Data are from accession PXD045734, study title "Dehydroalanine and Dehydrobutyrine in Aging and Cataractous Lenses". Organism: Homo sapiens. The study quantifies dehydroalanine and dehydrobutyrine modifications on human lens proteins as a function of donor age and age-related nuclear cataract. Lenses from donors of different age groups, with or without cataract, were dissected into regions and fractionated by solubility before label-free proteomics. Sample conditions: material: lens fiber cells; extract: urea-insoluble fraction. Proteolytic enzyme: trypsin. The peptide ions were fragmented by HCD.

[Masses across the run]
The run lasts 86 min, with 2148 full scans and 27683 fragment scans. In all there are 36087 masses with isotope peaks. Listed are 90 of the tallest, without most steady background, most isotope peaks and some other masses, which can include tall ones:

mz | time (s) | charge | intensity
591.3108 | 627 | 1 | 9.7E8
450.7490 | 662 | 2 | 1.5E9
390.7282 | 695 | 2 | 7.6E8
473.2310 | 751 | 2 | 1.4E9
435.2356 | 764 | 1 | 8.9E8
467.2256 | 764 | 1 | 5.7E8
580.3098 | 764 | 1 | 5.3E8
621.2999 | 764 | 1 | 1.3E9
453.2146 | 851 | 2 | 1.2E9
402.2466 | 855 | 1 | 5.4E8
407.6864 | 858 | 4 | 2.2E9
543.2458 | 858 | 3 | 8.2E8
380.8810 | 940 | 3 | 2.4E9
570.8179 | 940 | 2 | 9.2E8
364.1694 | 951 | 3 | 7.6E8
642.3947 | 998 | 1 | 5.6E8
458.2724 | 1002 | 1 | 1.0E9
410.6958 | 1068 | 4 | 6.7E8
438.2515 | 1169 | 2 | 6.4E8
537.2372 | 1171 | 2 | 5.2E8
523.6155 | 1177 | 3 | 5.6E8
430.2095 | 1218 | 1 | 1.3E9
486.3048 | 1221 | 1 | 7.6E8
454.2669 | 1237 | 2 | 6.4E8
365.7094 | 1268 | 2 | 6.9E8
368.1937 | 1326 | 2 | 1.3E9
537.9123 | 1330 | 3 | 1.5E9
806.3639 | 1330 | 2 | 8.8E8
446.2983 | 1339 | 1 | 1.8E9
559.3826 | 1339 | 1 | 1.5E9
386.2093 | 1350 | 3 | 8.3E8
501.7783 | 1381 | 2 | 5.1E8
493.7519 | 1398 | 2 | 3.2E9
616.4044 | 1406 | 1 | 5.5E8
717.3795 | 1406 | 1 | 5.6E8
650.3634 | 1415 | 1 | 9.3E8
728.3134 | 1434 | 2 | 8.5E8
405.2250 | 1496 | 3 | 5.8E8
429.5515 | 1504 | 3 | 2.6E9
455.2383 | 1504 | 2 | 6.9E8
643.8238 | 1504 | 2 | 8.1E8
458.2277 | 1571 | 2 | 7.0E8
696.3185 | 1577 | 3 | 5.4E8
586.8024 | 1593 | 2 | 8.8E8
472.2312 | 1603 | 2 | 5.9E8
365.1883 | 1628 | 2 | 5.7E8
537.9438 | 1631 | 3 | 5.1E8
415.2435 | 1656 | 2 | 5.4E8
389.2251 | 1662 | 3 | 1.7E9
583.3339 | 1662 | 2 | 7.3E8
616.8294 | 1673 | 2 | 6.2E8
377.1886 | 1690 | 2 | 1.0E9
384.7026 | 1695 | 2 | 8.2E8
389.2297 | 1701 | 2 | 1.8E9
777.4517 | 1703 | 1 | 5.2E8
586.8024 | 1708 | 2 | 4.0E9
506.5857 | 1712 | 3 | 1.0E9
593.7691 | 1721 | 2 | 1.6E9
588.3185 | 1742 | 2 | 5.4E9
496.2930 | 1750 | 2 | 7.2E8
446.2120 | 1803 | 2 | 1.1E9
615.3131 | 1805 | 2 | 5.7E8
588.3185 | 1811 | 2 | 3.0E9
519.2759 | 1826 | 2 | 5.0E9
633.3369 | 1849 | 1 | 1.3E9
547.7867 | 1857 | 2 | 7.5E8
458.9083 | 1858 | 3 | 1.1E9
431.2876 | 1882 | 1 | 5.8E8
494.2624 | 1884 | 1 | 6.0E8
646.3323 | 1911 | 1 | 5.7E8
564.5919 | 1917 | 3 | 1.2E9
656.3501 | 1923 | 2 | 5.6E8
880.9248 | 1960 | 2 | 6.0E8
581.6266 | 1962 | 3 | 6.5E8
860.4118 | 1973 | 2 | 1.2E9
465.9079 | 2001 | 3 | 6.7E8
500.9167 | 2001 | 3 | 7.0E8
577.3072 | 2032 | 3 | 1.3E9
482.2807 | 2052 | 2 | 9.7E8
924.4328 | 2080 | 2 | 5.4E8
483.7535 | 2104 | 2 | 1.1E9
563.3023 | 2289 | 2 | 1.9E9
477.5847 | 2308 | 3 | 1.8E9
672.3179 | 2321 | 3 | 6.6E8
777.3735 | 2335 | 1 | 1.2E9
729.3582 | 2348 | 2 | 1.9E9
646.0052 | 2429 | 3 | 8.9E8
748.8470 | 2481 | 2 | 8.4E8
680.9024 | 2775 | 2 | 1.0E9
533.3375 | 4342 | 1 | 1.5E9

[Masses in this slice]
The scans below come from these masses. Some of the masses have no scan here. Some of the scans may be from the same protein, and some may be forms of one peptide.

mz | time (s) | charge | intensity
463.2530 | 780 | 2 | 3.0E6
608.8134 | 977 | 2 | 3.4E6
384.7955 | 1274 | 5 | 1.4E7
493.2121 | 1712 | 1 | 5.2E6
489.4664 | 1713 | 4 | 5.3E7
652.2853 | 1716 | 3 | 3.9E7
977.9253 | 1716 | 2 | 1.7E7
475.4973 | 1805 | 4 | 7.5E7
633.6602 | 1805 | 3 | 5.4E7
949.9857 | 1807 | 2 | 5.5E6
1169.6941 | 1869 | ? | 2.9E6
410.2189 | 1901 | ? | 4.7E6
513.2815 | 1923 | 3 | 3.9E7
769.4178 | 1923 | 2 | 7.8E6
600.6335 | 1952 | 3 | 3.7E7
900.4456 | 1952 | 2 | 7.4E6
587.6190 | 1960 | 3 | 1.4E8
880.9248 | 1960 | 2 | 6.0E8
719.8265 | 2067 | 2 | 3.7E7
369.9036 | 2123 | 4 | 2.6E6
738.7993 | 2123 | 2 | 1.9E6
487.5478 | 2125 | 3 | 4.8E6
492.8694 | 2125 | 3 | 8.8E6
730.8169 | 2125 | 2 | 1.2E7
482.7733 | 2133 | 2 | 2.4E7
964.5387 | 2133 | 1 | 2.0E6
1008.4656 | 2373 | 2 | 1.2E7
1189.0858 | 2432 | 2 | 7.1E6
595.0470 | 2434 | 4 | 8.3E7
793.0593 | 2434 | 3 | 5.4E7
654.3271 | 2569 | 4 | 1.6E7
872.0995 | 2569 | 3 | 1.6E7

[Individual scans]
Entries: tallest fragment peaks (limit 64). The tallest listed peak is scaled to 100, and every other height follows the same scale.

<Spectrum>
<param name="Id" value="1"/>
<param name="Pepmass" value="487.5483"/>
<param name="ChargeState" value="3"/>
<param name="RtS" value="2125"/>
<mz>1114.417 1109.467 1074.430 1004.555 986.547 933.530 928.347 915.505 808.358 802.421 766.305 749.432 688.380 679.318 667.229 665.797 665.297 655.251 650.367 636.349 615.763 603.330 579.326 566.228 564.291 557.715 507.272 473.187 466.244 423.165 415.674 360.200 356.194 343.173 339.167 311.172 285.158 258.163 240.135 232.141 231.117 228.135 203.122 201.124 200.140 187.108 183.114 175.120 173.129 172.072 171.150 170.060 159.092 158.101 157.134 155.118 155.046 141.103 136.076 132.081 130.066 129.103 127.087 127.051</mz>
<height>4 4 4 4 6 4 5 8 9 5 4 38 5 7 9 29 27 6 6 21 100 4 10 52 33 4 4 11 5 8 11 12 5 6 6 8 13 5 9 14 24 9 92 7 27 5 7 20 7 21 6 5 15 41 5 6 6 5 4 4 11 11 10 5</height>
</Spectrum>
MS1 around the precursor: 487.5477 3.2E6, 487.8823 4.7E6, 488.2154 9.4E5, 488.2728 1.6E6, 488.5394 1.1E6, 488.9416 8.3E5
Likeliest peptide: MVVWDEDGFQGR + a sodium ion in place of a proton (+21.982 Da) (site open)
Confidence in the match: 0.90
What each peak is:
159.09,imm W
175.12,y1
203.12,a2
231.12,b2
232.14,y2
343.17,y3-NH3
360.20,y3
415.67,y7++
473.19,y8++
507.27,y4
557.72,y9-NH3++
564.29,y5
566.23,y9++
615.76,y10++
665.30,y11++
665.80,y11++ isotope
679.32,y6
928.35,y8-NH3
1114.42,y9-NH3

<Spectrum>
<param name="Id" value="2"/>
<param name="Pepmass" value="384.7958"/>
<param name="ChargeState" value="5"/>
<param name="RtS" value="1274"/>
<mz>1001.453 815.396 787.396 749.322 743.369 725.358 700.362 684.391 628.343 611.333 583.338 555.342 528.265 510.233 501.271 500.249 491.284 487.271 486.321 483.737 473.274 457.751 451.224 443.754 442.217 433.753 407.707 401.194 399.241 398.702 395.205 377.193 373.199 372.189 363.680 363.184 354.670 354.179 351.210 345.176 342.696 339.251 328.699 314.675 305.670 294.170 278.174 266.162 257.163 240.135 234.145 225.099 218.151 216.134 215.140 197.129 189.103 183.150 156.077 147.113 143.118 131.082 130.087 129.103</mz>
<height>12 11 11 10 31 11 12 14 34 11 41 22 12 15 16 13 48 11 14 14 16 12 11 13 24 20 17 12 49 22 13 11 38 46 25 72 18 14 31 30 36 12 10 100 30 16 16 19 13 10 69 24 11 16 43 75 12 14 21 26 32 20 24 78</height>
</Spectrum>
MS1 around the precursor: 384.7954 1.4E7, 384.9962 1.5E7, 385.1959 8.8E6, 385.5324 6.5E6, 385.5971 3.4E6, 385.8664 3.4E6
Likeliest peptide: KN(+0.98)QENISSVKYTQDHK
Confidence in the match: 0.10
Could also be: KNQENISSVKYTQ(+0.98)DHK [0.10]; KNQEN(+0.98)ISSVKYTQDHK [0.10]
What each peak is (first sequence):
129.10,y1-H2O
130.09,y1-NH3
147.11,y1
216.13,a2
266.16,y2-H2O
354.18,b3-H2O
372.19,b3
377.19,b10+++
451.22,y7-H2O++
510.23,y4-NH3
787.40,a7
815.40,b7

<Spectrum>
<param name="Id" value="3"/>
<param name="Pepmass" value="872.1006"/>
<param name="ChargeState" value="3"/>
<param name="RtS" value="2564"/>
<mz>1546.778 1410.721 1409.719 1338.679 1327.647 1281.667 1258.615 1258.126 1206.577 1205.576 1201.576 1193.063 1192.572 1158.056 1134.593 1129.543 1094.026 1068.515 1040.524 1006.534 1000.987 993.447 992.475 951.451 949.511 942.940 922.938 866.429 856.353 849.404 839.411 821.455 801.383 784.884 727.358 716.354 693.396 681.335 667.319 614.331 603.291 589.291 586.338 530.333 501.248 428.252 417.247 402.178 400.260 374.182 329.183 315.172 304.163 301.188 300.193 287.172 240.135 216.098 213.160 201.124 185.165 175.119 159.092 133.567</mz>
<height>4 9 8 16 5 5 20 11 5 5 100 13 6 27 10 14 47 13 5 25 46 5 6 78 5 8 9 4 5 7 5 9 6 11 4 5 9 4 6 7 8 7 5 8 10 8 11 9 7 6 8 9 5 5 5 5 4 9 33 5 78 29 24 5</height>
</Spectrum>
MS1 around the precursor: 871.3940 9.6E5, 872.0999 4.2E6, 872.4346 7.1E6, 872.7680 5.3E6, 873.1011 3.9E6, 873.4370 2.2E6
Likeliest peptide: VLSGAWVGFEHAGFQGQQYILER + a sodium ion in place of a proton (+21.982 Da) (site open)
Confidence in the match: 0.90
What each peak is:
159.09,imm W
175.12,y1
185.17,a2
201.12,LS internal
213.16,b2
216.10,SGA internal
300.19,b3
304.16,y2
329.18,LSGA internal
400.26,a5
402.18,SGAW internal
417.25,y3
428.25,b5
530.33,y4
586.34,a6
603.29,b11++
614.33,b6
667.32,b13++
693.40,y5
801.38,y21+++
821.46,y6
849.40,y14++
866.43,precursor-NH3+++
922.94,y15++
942.94,y16-NH3++
949.51,y7
951.45,y16++
992.48,y17-NH3++
1000.99,y17++
1006.53,y8
1040.52,a10
1068.52,b10
1094.03,y18++
1129.54,y19++
1134.59,y9
1158.06,y20++
1192.57,y21-H2O++
1193.06,y21-NH3++
1201.58,y21++
1205.58,b11
1206.58,b11 isotope
1281.67,y10
1338.68,y11
1409.72,y12
1410.72,y12 isotope
1546.78,y13

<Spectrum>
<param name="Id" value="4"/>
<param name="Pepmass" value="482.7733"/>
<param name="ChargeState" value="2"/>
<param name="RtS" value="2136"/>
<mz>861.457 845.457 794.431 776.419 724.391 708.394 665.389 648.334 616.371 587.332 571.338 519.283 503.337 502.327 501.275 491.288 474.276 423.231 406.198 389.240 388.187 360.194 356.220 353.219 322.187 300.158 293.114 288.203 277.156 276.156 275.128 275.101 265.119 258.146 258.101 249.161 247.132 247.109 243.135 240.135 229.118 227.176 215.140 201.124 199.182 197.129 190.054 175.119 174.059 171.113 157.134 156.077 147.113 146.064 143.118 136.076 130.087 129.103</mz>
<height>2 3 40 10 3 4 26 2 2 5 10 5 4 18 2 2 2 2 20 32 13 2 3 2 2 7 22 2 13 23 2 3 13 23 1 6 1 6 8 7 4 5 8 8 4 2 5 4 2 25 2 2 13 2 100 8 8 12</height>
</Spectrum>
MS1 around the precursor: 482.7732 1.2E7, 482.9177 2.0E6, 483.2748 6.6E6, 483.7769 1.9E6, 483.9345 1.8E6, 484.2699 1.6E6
Likeliest peptide: GLQ(+0.98)YLLEK
Confidence in the match: 0.99
What each peak is:
129.10,y1-H2O
130.09,y1-NH3
136.08,imm Y
143.12,a2
147.11,y1
171.11,b2
199.18,LL-CO internal
215.14,LQ(+0.98)-CO internal
227.18,LL internal
243.14,LQ(+0.98) internal
249.16,YL-CO internal
258.15,y2-H2O
265.12,Q(+0.98)Y-CO internal
276.16,y2
277.16,YL internal
293.11,Q(+0.98)Y internal
300.16,b3
356.22,LLE internal
389.24,y3
406.20,LQ(+0.98)Y internal
502.33,y4
519.28,LQ(+0.98)YL internal
665.39,y5
776.42,y6-H2O
794.43,y6

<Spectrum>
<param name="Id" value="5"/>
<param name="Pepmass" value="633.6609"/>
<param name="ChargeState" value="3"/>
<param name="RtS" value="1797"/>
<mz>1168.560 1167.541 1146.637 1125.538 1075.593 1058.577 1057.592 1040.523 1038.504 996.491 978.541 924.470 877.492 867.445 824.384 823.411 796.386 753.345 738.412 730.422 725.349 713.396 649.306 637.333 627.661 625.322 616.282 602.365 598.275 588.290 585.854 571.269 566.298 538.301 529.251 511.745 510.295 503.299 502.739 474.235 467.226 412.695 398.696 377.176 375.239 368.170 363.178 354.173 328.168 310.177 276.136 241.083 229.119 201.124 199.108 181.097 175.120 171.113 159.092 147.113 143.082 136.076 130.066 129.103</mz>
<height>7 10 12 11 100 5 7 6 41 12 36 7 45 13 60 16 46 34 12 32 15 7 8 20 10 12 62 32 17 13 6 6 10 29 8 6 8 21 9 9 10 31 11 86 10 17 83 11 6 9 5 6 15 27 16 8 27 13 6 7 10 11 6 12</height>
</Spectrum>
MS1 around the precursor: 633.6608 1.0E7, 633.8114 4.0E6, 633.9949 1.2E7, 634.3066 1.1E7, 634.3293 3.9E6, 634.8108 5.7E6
Likeliest peptide: REWGSHAPTFQVQSIR
Confidence in the match: 0.99
What each peak is:
159.09,imm W
171.11,PT-CO internal
175.12,y1
181.10,PT-H2O internal
199.11,PT internal
201.12,SI internal
276.14,FQ internal
368.17,b6-H2O++
375.24,y3
377.18,b6++
412.70,b7++
474.24,PTFQ internal
502.74,b9-H2O++
503.30,y4
511.75,b9++
529.25,b4
538.30,y9++
588.29,a5
598.28,b5-H2O
602.37,y5
616.28,b5
627.66,precursor-H2O+++
649.31,b11++
713.40,y6-NH3
725.35,a6
730.42,y6
753.35,b6
796.39,a7
824.38,b7
877.49,y7
978.54,y8
1057.59,y9-H2O
1075.59,y9
1146.64,y10

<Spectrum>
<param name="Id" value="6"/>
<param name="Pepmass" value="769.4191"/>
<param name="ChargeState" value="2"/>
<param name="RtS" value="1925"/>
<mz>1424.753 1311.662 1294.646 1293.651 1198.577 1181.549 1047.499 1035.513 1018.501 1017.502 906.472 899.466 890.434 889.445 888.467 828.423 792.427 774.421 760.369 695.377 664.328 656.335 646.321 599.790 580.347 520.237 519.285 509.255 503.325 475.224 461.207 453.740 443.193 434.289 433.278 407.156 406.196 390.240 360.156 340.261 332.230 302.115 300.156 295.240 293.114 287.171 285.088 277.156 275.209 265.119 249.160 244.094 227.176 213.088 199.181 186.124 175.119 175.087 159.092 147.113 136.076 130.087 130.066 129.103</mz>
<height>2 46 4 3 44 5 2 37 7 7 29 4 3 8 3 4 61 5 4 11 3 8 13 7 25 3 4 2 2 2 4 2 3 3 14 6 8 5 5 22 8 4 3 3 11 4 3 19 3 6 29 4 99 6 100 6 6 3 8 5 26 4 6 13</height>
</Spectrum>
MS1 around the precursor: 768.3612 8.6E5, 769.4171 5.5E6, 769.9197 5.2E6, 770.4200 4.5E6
Likeliest peptide: IILYENPN(+0.98)FTGKK
Confidence in the match: 0.99
What each peak is:
129.10,y1-H2O
130.09,y1-NH3
136.08,imm Y
147.11,y1
186.12,GK internal
199.18,a2
213.09,PN(+0.98) internal
227.18,b2
244.09,EN internal
249.16,LY-CO internal
265.12,YE-CO internal
275.21,y2
277.16,LY internal
287.17,TGK internal
293.11,YE internal
332.23,y3
340.26,b3
360.16,PN(+0.98)F internal
390.24,ILY internal
406.20,LYE internal
407.16,YEN internal
433.28,y4
453.74,y8++
461.21,PN(+0.98)FT internal
503.33,b4
509.26,y9-H2O++
519.29,ILYE internal
580.35,y5
599.79,y10++
646.32,PN(+0.98)FTGK internal
656.34,y11++
695.38,y6
774.42,y7-H2O
792.43,y7
888.47,y8-H2O
889.45,y8-NH3
906.47,y8
1017.50,y9-H2O
1018.50,y9-H2O isotope
1035.51,y9
1181.55,y10-NH3
1198.58,y10
1293.65,y11-H2O
1294.65,y11-NH3
1311.66,y11
1424.75,y12

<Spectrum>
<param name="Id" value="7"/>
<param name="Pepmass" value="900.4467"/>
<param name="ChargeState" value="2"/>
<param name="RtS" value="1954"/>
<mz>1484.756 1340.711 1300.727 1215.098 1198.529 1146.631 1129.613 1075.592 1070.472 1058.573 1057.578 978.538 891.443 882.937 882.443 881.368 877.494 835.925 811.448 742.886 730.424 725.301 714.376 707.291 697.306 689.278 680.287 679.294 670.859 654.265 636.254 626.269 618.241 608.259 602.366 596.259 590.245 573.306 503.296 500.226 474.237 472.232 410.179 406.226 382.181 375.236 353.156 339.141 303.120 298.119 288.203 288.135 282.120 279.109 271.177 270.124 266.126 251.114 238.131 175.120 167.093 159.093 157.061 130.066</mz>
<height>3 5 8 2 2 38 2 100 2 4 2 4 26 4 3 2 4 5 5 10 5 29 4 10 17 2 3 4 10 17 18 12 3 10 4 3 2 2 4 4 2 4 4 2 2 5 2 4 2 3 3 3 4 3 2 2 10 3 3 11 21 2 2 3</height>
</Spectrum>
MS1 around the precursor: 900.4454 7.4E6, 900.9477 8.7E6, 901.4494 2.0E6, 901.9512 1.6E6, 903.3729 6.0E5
Relative to scan 5, this peptide measures about 99.08 Da lighter. The peaks in common include that scan's y3, y4, y5, y6, y7, y8, y9 and y10. Shifted by that mass: scan 5's b6 to 654.27 (b5 here), b7 to 725.30 (b6 here).
Likeliest peptide: EWGSH(+57.02)APTFQVQSIR
Confidence in the match: 0.90
What each peak is:
159.09,imm W
175.12,y1
238.13,H(+57.02)A-CO internal
266.13,H(+57.02)A internal
271.18,y2-NH3
282.12,SH(+57.02) internal
288.14,a2
288.20,y2
298.12,b2-H2O
339.14,GSH(+57.02) internal
353.16,SH(+57.02)A internal
375.24,y3
410.18,GSH(+57.02)A internal
474.24,PTFQ internal
503.30,y4
573.31,PTFQV internal
602.37,y5
626.27,a5
636.25,b5-H2O
654.27,b5
670.86,y11++
697.31,a6
707.29,b6-H2O
714.38,y12++
725.30,b6
730.42,y6
742.89,y13++
835.93,y14++
877.49,y7
891.44,precursor-H2O++
978.54,y8
1057.58,y9-H2O
1058.57,y9-NH3
1070.47,b9
1075.59,y9
1129.61,y10-NH3
1146.63,y10
1198.53,b10
1340.71,y11
1484.76,y13

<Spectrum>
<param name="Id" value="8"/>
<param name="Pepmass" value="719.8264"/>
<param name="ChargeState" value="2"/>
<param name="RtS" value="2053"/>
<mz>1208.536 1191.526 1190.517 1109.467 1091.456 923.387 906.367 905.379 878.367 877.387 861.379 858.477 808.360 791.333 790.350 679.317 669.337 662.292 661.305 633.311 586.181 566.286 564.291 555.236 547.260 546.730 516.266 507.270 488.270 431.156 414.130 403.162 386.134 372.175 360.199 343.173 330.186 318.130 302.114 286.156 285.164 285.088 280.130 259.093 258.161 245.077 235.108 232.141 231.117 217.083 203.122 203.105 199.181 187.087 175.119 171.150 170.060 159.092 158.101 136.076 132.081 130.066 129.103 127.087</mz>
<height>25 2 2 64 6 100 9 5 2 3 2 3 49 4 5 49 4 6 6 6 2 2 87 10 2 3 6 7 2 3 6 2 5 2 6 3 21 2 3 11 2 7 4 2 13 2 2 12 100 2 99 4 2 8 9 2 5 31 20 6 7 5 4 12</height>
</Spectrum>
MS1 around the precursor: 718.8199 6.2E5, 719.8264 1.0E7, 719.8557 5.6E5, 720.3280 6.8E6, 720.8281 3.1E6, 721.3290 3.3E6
Relative to scan 1, this peptide measures about 21.98 Da lighter. The peaks in common include scan 1's b2, y1, y2, y3, y4, y5 and y6. Moved by the same mass, divided by the ion's charge: that scan's y9++ to 555.24.
Likeliest peptide: MVVWDEDGFQGR
Confidence in the match: 0.99
What each peak is:
159.09,imm W
175.12,y1
203.12,a2
217.08,DE-CO internal
231.12,b2
232.14,y2
245.08,DE internal
258.16,VW-CO internal
286.16,VW internal
302.11,WD internal
330.19,b3
343.17,y3-NH3
360.20,y3
431.16,WDE internal
488.27,a4
507.27,y4
516.27,b4
547.26,y5-NH3
555.24,y9++
564.29,y5
661.31,y6-H2O
662.29,y6-NH3
679.32,y6
790.35,y7-H2O
791.33,y7-NH3
808.36,y7
905.38,y8-H2O
906.37,y8-NH3
923.39,y8
1091.46,y9-H2O
1109.47,y9
1190.52,y10-H2O
1191.53,y10-H2O isotope
1208.54,y10

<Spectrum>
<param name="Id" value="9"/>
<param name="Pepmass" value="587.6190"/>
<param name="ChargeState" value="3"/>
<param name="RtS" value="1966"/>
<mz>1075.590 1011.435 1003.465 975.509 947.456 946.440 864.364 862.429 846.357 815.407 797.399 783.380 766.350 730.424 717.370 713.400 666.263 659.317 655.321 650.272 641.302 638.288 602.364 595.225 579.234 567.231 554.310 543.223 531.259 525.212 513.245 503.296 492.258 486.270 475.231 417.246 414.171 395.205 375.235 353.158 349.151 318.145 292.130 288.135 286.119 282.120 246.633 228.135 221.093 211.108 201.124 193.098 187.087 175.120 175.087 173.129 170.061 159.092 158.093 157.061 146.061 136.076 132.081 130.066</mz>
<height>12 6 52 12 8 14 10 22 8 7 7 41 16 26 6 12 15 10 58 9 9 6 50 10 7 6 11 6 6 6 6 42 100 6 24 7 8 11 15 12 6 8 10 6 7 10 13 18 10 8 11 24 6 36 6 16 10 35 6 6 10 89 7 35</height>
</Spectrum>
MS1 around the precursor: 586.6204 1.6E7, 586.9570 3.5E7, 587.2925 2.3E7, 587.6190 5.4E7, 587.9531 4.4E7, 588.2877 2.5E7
Likeliest peptide: VQSGTWVGYQYPGYR
Confidence in the match: 0.99
What each peak is:
136.08,imm Y
158.09,y1-NH3
159.09,imm W
175.12,y1
193.10,GY-CO internal
211.11,b2-NH3
221.09,GY internal
228.14,b2
246.63,y4++
288.14,TW internal
292.13,YQ internal
318.15,YPG internal
349.15,GYQ internal
395.21,y3
475.23,y4-NH3
492.26,y4
641.30,b6-H2O
655.32,y5
659.32,b6
766.35,y6-NH3
783.38,y6
797.40,b8-H2O
815.41,b8
946.44,y7
1003.47,y8

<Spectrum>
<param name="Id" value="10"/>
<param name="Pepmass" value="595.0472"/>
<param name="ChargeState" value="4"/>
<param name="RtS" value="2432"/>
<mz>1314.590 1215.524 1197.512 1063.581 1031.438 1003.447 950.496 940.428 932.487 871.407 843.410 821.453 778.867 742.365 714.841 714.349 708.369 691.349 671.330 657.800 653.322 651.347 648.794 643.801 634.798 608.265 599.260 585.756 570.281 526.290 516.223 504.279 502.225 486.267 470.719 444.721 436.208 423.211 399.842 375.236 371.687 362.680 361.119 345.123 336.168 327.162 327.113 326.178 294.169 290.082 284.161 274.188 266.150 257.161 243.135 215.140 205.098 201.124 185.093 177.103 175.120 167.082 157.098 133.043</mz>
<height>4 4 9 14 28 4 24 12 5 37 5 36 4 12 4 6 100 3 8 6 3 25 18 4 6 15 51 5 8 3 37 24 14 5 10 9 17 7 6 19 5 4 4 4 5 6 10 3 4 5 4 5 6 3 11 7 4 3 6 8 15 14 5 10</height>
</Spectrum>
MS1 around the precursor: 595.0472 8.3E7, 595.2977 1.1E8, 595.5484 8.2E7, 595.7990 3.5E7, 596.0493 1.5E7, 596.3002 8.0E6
Likeliest peptide: RHEFTAEC(+57.02)PSVLELGFETVR
Confidence in the match: 0.99
What each peak is:
133.04,imm C(cam)
157.10,PS-CO internal
167.08,PS-H2O internal
175.12,y1
177.10,GF-CO internal
185.09,PS internal
201.12,TV internal
205.10,GF internal
215.14,LE-CO internal
243.14,LE internal
257.16,y2-NH3
266.15,PSV-H2O internal
274.19,y2
284.16,PSV internal
290.08,EC(+57.02) internal
294.17,b2
326.18,y5++
327.11,C(+57.02)PS-H2O internal
327.16,b5-H2O++
336.17,b5++
345.12,C(+57.02)PS internal
361.12,AEC(+57.02) internal
362.68,b6-H2O++
371.69,b6++
375.24,y3
423.21,b3
436.21,b7++
486.27,y4-H2O
504.28,y4
516.22,b8++
526.29,PSVLE internal
570.28,b4
599.26,b10-H2O++
608.27,b10++
648.79,b11-H2O++
651.35,y5
653.32,b5-H2O
657.80,b11++
671.33,b5
691.35,y6-NH3
708.37,y6
714.35,b12++
742.37,b6
778.87,b13++
821.45,y7
843.41,a7
871.41,b7
932.49,y8-H2O
950.50,y8
1003.45,a8
1031.44,b8
1063.58,y9
1197.51,b10-H2O
1215.52,b10
1314.59,b11

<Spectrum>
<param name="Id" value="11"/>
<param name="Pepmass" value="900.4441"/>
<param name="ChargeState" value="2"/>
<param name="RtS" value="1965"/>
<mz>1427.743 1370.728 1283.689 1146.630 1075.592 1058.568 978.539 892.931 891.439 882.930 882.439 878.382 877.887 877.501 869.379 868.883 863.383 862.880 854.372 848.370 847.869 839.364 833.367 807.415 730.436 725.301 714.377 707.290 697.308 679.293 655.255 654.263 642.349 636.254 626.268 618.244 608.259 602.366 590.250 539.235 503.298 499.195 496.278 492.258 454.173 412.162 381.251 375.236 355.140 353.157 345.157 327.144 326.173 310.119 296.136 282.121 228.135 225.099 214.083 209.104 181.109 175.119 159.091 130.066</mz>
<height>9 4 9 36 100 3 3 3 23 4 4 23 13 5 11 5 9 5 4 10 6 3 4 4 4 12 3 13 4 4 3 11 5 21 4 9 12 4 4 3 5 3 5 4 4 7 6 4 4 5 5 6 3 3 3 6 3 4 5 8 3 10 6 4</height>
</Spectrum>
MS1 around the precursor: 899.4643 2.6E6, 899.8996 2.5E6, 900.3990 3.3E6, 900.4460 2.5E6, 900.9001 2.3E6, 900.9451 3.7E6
The same precursor as scan 7 and at about the same time. A modification may sit on another residue here, which would move the fragments between the two sites. Shared peaks include scan 7's b6, y1, y3, y4, y5, y8, y9 and y10.
Likeliest peptide: (+57.02)-EWGSHAPTFQVQSIR
Confidence in the match: 0.55
Could also be: E(+57.02)WGSHAPTFQVQSIR [0.30]
What each peak is (first sequence):
159.09,imm W
175.12,y1
181.11,HA-CO internal
209.10,HA internal
225.10,SH internal
228.14,QV internal
282.12,GSH internal
296.14,SHA internal
345.16,a2
353.16,GSHA internal
355.14,b2-H2O
375.24,y3
412.16,b3-H2O
499.20,b4-H2O
503.30,y4
602.37,y5
626.27,a5
636.25,b5-H2O
642.35,y11++
654.26,b5
697.31,a6
707.29,b6-H2O
714.38,y13++
725.30,b6
807.42,y14++
891.44,precursor-H2O++
978.54,y8
1058.57,y9-NH3
1075.59,y9
1146.63,y10
1283.69,y11
1370.73,y12
1427.74,y13

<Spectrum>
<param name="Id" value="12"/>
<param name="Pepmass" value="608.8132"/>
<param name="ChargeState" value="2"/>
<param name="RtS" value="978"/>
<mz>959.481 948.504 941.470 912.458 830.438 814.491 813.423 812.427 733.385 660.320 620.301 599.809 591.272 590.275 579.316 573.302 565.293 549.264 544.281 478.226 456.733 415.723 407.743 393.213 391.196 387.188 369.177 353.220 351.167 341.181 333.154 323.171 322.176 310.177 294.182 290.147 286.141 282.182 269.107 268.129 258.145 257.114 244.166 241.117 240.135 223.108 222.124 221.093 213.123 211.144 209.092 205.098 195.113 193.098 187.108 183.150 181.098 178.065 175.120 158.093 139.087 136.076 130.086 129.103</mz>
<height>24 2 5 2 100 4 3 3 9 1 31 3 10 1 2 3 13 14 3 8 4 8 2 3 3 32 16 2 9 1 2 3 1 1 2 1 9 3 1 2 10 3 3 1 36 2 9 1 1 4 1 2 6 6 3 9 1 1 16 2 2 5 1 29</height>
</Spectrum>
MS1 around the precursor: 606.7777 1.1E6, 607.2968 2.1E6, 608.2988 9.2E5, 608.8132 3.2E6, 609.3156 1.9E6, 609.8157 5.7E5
Likeliest peptide: EKEPIAASTN(+0.98)R
Confidence in the match: 0.99
What each peak is:
158.09,y1-NH3
175.12,y1
183.15,PI-CO internal
211.14,PI internal
240.14,b2-H2O
241.12,b2-NH3
258.15,b2
282.18,PIA internal
290.15,y2
353.22,PIAA internal
369.18,b3-H2O
387.19,b3
391.20,y3
415.72,y8++
478.23,y4
549.26,y5
579.32,b5-H2O
599.81,precursor-H2O++
620.30,y6
733.39,y7
812.43,y8-H2O
830.44,y8
941.47,y9-H2O
959.48,y9

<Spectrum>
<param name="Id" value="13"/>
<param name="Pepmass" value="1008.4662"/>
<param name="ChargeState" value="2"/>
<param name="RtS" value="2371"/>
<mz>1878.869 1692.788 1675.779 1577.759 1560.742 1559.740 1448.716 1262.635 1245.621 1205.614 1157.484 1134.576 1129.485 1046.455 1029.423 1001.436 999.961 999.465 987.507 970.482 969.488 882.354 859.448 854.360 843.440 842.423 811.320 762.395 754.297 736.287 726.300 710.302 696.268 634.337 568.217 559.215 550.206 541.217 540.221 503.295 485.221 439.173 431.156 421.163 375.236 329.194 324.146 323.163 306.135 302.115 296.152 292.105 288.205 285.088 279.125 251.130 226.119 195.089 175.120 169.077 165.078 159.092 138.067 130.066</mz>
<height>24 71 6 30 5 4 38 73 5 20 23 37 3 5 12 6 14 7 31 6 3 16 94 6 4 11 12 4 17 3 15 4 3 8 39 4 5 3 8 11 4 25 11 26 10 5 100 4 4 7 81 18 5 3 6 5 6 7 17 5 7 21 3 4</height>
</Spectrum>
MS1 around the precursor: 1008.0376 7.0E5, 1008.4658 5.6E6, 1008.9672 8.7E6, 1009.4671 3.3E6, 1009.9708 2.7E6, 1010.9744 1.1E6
Likeliest peptide: no peptide assigned

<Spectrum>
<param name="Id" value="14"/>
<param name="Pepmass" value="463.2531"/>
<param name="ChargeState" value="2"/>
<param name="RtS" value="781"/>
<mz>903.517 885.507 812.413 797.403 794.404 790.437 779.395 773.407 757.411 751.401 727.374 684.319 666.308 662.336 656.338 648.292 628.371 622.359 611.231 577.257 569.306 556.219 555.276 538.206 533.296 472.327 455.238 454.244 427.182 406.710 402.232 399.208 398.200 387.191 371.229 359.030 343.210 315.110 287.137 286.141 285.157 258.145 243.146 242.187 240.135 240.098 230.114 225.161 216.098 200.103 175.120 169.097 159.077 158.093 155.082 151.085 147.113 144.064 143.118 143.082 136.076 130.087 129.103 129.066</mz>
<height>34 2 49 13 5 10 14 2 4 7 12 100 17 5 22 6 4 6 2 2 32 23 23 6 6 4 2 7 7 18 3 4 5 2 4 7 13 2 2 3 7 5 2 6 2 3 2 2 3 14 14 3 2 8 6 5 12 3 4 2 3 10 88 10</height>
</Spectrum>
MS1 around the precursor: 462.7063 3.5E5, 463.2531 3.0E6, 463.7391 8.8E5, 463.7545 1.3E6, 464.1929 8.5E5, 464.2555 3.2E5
Likeliest peptide: unknown

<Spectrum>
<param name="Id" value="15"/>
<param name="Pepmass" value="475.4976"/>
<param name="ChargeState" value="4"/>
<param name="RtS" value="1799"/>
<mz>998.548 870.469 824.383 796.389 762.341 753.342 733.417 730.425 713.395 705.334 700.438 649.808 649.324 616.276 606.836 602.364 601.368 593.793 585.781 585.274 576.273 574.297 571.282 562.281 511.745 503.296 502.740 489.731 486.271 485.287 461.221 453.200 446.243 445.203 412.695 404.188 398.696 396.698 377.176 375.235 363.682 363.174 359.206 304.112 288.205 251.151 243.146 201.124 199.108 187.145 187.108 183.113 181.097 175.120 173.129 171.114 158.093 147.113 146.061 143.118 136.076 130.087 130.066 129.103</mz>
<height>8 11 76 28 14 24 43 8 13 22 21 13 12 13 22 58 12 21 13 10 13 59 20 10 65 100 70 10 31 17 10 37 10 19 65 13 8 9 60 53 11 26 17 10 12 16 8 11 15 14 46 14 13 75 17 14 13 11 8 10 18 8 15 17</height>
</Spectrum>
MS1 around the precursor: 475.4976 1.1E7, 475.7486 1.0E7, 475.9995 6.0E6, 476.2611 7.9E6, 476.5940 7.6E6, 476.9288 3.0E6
The same neutral mass as scan 5, at another charge and at about the same time. Shared peaks include that scan's b7, b7++, b9++, y1, y3, y4, y5 and y6.
Likeliest peptide: REWGSHAPTFQVQSIR
Confidence in the match: 0.99
What each peak is:
158.09,y1-NH3
171.11,PT-CO internal
173.13,SI-CO internal
175.12,y1
181.10,PT-H2O internal
183.11,SI-H2O internal
199.11,PT internal
201.12,SI internal
243.15,y4-H2O++
288.21,y2
375.24,y3
377.18,b6++
412.70,b7++
461.22,b8++
485.29,y4-H2O
486.27,y4-NH3
502.74,b9-H2O++
503.30,y4
511.75,b9++
576.27,b10-H2O++
585.27,b10++
602.36,y5
713.40,y6-NH3
730.43,y6
753.34,b6
796.39,a7
824.38,b7

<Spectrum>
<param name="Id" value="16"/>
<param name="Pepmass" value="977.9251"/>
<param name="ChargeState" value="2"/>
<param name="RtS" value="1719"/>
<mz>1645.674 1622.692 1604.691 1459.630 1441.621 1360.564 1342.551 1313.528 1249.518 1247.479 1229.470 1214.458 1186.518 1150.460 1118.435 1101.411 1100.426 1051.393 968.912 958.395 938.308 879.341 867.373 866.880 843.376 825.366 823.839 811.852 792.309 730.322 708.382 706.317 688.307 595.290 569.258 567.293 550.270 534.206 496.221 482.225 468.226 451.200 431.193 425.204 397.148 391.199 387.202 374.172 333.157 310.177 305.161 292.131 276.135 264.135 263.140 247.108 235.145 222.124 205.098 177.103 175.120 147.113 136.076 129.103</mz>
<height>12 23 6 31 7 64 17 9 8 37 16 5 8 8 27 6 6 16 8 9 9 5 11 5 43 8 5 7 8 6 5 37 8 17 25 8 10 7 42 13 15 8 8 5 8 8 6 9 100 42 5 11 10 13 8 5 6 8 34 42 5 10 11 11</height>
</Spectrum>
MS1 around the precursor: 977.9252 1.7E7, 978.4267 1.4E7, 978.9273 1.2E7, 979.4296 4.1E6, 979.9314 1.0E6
Likeliest peptide: GFQYVLEC(+57.02)DHHSGDYK
Confidence in the match: 0.99
What each peak is:
129.10,y1-H2O
136.08,imm Y
147.11,y1
177.10,a2
205.10,b2
235.15,YV-CO internal
263.14,YV internal
264.14,QY-CO internal
276.14,FQ internal
292.13,QY internal
305.16,a3
310.18,y2
333.16,b3
391.20,QYV internal
397.15,HSGD internal
425.20,y3
468.23,a4
482.23,y4
496.22,b4
567.29,a5
569.26,y5
595.29,b5
688.31,y6-H2O
706.32,y6
730.32,y12++
811.85,y13++
825.37,y7-H2O
843.38,y7
866.88,y14-H2O++
867.37,y14-NH3++
958.40,y8
968.91,precursor-H2O++
1100.43,y9-H2O
1101.41,y9-NH3
1118.44,y9
1229.47,y10-H2O
1247.48,y10
1342.55,y11-H2O
1360.56,y11
1441.62,y12-H2O
1459.63,y12
1604.69,y13-H2O
1622.69,y13
1645.67,b14

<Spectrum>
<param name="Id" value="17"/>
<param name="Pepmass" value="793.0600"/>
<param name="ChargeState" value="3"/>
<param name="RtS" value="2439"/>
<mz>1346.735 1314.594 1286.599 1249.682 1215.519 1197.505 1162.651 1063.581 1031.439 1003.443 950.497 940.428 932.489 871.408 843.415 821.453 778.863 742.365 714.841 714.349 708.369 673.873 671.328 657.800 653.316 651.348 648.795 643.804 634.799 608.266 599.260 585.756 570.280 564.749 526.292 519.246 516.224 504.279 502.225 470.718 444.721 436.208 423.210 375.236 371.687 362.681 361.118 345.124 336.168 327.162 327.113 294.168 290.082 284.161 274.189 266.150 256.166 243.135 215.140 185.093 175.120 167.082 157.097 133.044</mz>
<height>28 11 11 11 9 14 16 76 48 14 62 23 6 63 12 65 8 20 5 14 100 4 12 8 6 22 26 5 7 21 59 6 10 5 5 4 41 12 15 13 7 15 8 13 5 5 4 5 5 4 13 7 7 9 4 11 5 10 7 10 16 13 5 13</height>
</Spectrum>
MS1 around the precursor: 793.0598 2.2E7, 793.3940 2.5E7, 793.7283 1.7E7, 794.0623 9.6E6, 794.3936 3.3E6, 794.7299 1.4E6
Same neutral mass as scan 10, in a different charge state and at about the same time. Recurring here: scan 10's y2, y3, y4, y5, y6, y7, y8 and y9.
Likeliest peptide: RHEFTAEC(+57.02)PSVLELGFETVR
Confidence in the match: 0.99
What each peak is:
133.04,imm C(cam)
157.10,PS-CO internal
167.08,PS-H2O internal
175.12,y1
185.09,PS internal
215.14,LE-CO internal
243.14,LE internal
266.15,PSV-H2O internal
274.19,y2
284.16,PSV internal
290.08,EC(+57.02) internal
294.17,b2
327.11,C(+57.02)PS-H2O internal
327.16,b5-H2O++
336.17,b5++
345.12,C(+57.02)PS internal
361.12,AEC(+57.02) internal
362.68,b6-H2O++
371.69,b6++
375.24,y3
423.21,b3
436.21,b7++
504.28,y4
516.22,b8++
526.29,PSVLE internal
564.75,b9++
570.28,b4
599.26,b10-H2O++
608.27,b10++
648.80,b11-H2O++
651.35,y5
653.32,b5-H2O
657.80,b11++
671.33,b5
673.87,y12++
708.37,y6
714.35,b12++
742.37,b6
778.86,b13++
821.45,y7
843.42,a7
871.41,b7
932.49,y8-H2O
950.50,y8
1003.44,a8
1031.44,b8
1063.58,y9
1162.65,y10
1197.51,b10-H2O
1215.52,b10
1249.68,y11
1286.60,a11
1314.59,b11
1346.74,y12

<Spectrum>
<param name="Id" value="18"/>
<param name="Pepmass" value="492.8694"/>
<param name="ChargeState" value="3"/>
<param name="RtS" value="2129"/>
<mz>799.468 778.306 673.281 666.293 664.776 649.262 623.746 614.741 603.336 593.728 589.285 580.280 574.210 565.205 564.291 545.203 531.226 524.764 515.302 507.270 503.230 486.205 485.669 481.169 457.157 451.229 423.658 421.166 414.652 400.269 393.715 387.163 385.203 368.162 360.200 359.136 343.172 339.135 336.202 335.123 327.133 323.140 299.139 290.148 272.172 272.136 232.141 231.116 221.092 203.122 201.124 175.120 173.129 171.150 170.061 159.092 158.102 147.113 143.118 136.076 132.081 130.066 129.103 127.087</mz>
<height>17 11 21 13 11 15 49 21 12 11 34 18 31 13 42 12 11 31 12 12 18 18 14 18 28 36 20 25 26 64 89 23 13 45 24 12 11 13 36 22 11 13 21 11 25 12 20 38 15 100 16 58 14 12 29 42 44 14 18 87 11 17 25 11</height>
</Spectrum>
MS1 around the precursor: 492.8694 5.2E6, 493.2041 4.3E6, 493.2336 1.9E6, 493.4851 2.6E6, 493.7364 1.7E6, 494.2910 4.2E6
Compared with scan 8, the neutral mass is about 37.95 Da heavier. The peaks in common include scan 8's b2, y1, y2, y3, y4 and y5. Shifted by that mass, divided by the ion's charge: that scan's y9++ to 574.21.
Likeliest peptide: MVVWDEDGFQGR with a calcium ion in place of two protons (+37.947 Da); the site is not settled
Confidence in the match: 0.90
What each peak is:
159.09,imm W
175.12,y1
203.12,a2
231.12,b2
232.14,y2
343.17,y3-NH3
359.14,y6++
360.20,y3
414.65,y7-H2O++
423.66,y7++
481.17,y8++
507.27,y4
564.29,y5
565.21,y9-H2O++
574.21,y9++
614.74,y10-H2O++
623.75,y10++
673.28,y11++

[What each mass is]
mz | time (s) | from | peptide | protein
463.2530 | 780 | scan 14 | not assigned | -
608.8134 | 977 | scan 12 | EKEPIAASTN(+0.98)R | SPTAN1
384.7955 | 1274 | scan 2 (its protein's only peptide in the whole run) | KN(+0.98)QENISSVKYTQDHK (only a guess) | NEBL, if the peptide is right (rests on one peptide)
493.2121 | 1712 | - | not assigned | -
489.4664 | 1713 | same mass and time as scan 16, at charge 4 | GFQYVLEC(+57.02)DHHSGDYK | CRYBA4
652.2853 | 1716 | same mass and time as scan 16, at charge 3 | GFQYVLEC(+57.02)DHHSGDYK | CRYBA4
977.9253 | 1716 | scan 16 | GFQYVLEC(+57.02)DHHSGDYK | CRYBA4
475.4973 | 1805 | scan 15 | REWGSHAPTFQVQSIR | CRYBA4
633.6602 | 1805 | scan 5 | REWGSHAPTFQVQSIR | CRYBA4
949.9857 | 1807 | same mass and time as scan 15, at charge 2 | REWGSHAPTFQVQSIR | CRYBA4
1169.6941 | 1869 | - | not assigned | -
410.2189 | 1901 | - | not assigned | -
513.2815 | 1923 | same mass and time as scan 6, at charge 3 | IILYENPN(+0.98)FTGKK | CRYBB2
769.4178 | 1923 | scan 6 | IILYENPN(+0.98)FTGKK | CRYBB2
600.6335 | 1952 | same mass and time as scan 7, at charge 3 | EWGSH(+57.02)APTFQVQSIR | CRYBA4
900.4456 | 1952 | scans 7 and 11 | EWGSH(+57.02)APTFQVQSIR | CRYBA4
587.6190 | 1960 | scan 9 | VQSGTWVGYQYPGYR | CRYBB2
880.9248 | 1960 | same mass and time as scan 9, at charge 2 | VQSGTWVGYQYPGYR | CRYBB2
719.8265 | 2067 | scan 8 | MVVWDEDGFQGR | CRYBA4
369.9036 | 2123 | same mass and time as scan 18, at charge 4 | MVVWDEDGFQGR plus a calcium ion in place of two protons (+37.947 Da), site not determined | CRYBA4
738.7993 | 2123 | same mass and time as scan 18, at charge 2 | MVVWDEDGFQGR, carrying a calcium ion in place of two protons (+37.947 Da) at an undetermined site | CRYBA4
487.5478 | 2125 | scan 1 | MVVWDEDGFQGR with a sodium ion in place of a proton (+21.982 Da); the site is not settled | CRYBA4
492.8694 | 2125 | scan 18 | MVVWDEDGFQGR with a calcium ion in place of two protons (+37.947 Da) (unlocalised) | CRYBA4
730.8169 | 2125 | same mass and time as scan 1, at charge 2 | MVVWDEDGFQGR plus a sodium ion in place of a proton (+21.982 Da), site not determined | CRYBA4
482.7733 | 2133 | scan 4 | GLQ(+0.98)YLLEK | CRYBB2
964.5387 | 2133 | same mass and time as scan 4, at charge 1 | GLQ(+0.98)YLLEK | CRYBB2
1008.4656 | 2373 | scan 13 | not assigned | -
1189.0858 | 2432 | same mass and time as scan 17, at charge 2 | RHEFTAEC(+57.02)PSVLELGFETVR | CRYBA4
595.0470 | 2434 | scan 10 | RHEFTAEC(+57.02)PSVLELGFETVR | CRYBA4
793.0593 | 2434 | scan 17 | RHEFTAEC(+57.02)PSVLELGFETVR | CRYBA4
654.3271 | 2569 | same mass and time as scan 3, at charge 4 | VLSGAWVGFEHAGFQGQQYILER, carrying a sodium ion in place of a proton (+21.982 Da) at an undetermined site | CRYBA4
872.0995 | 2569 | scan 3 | VLSGAWVGFEHAGFQGQQYILER with a sodium ion in place of a proton (+21.982 Da); the site is not settled | CRYBA4

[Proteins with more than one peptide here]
- Scans 1, 3, 5, 7, 8, 10, 11, 15, 16, 17 and 18: 6 peptides of Beta-crystallin A4 (CRYBA4, P53673). These scans cover residues 14-45, 49-71, 159-174 and 177-192 of its 196 residues.
- Scans 4, 6 and 9: 3 peptides of Beta-crystallin B2 (CRYBB2, P43320). These scans cover residues 109-121 and 146-168 of its 205 residues.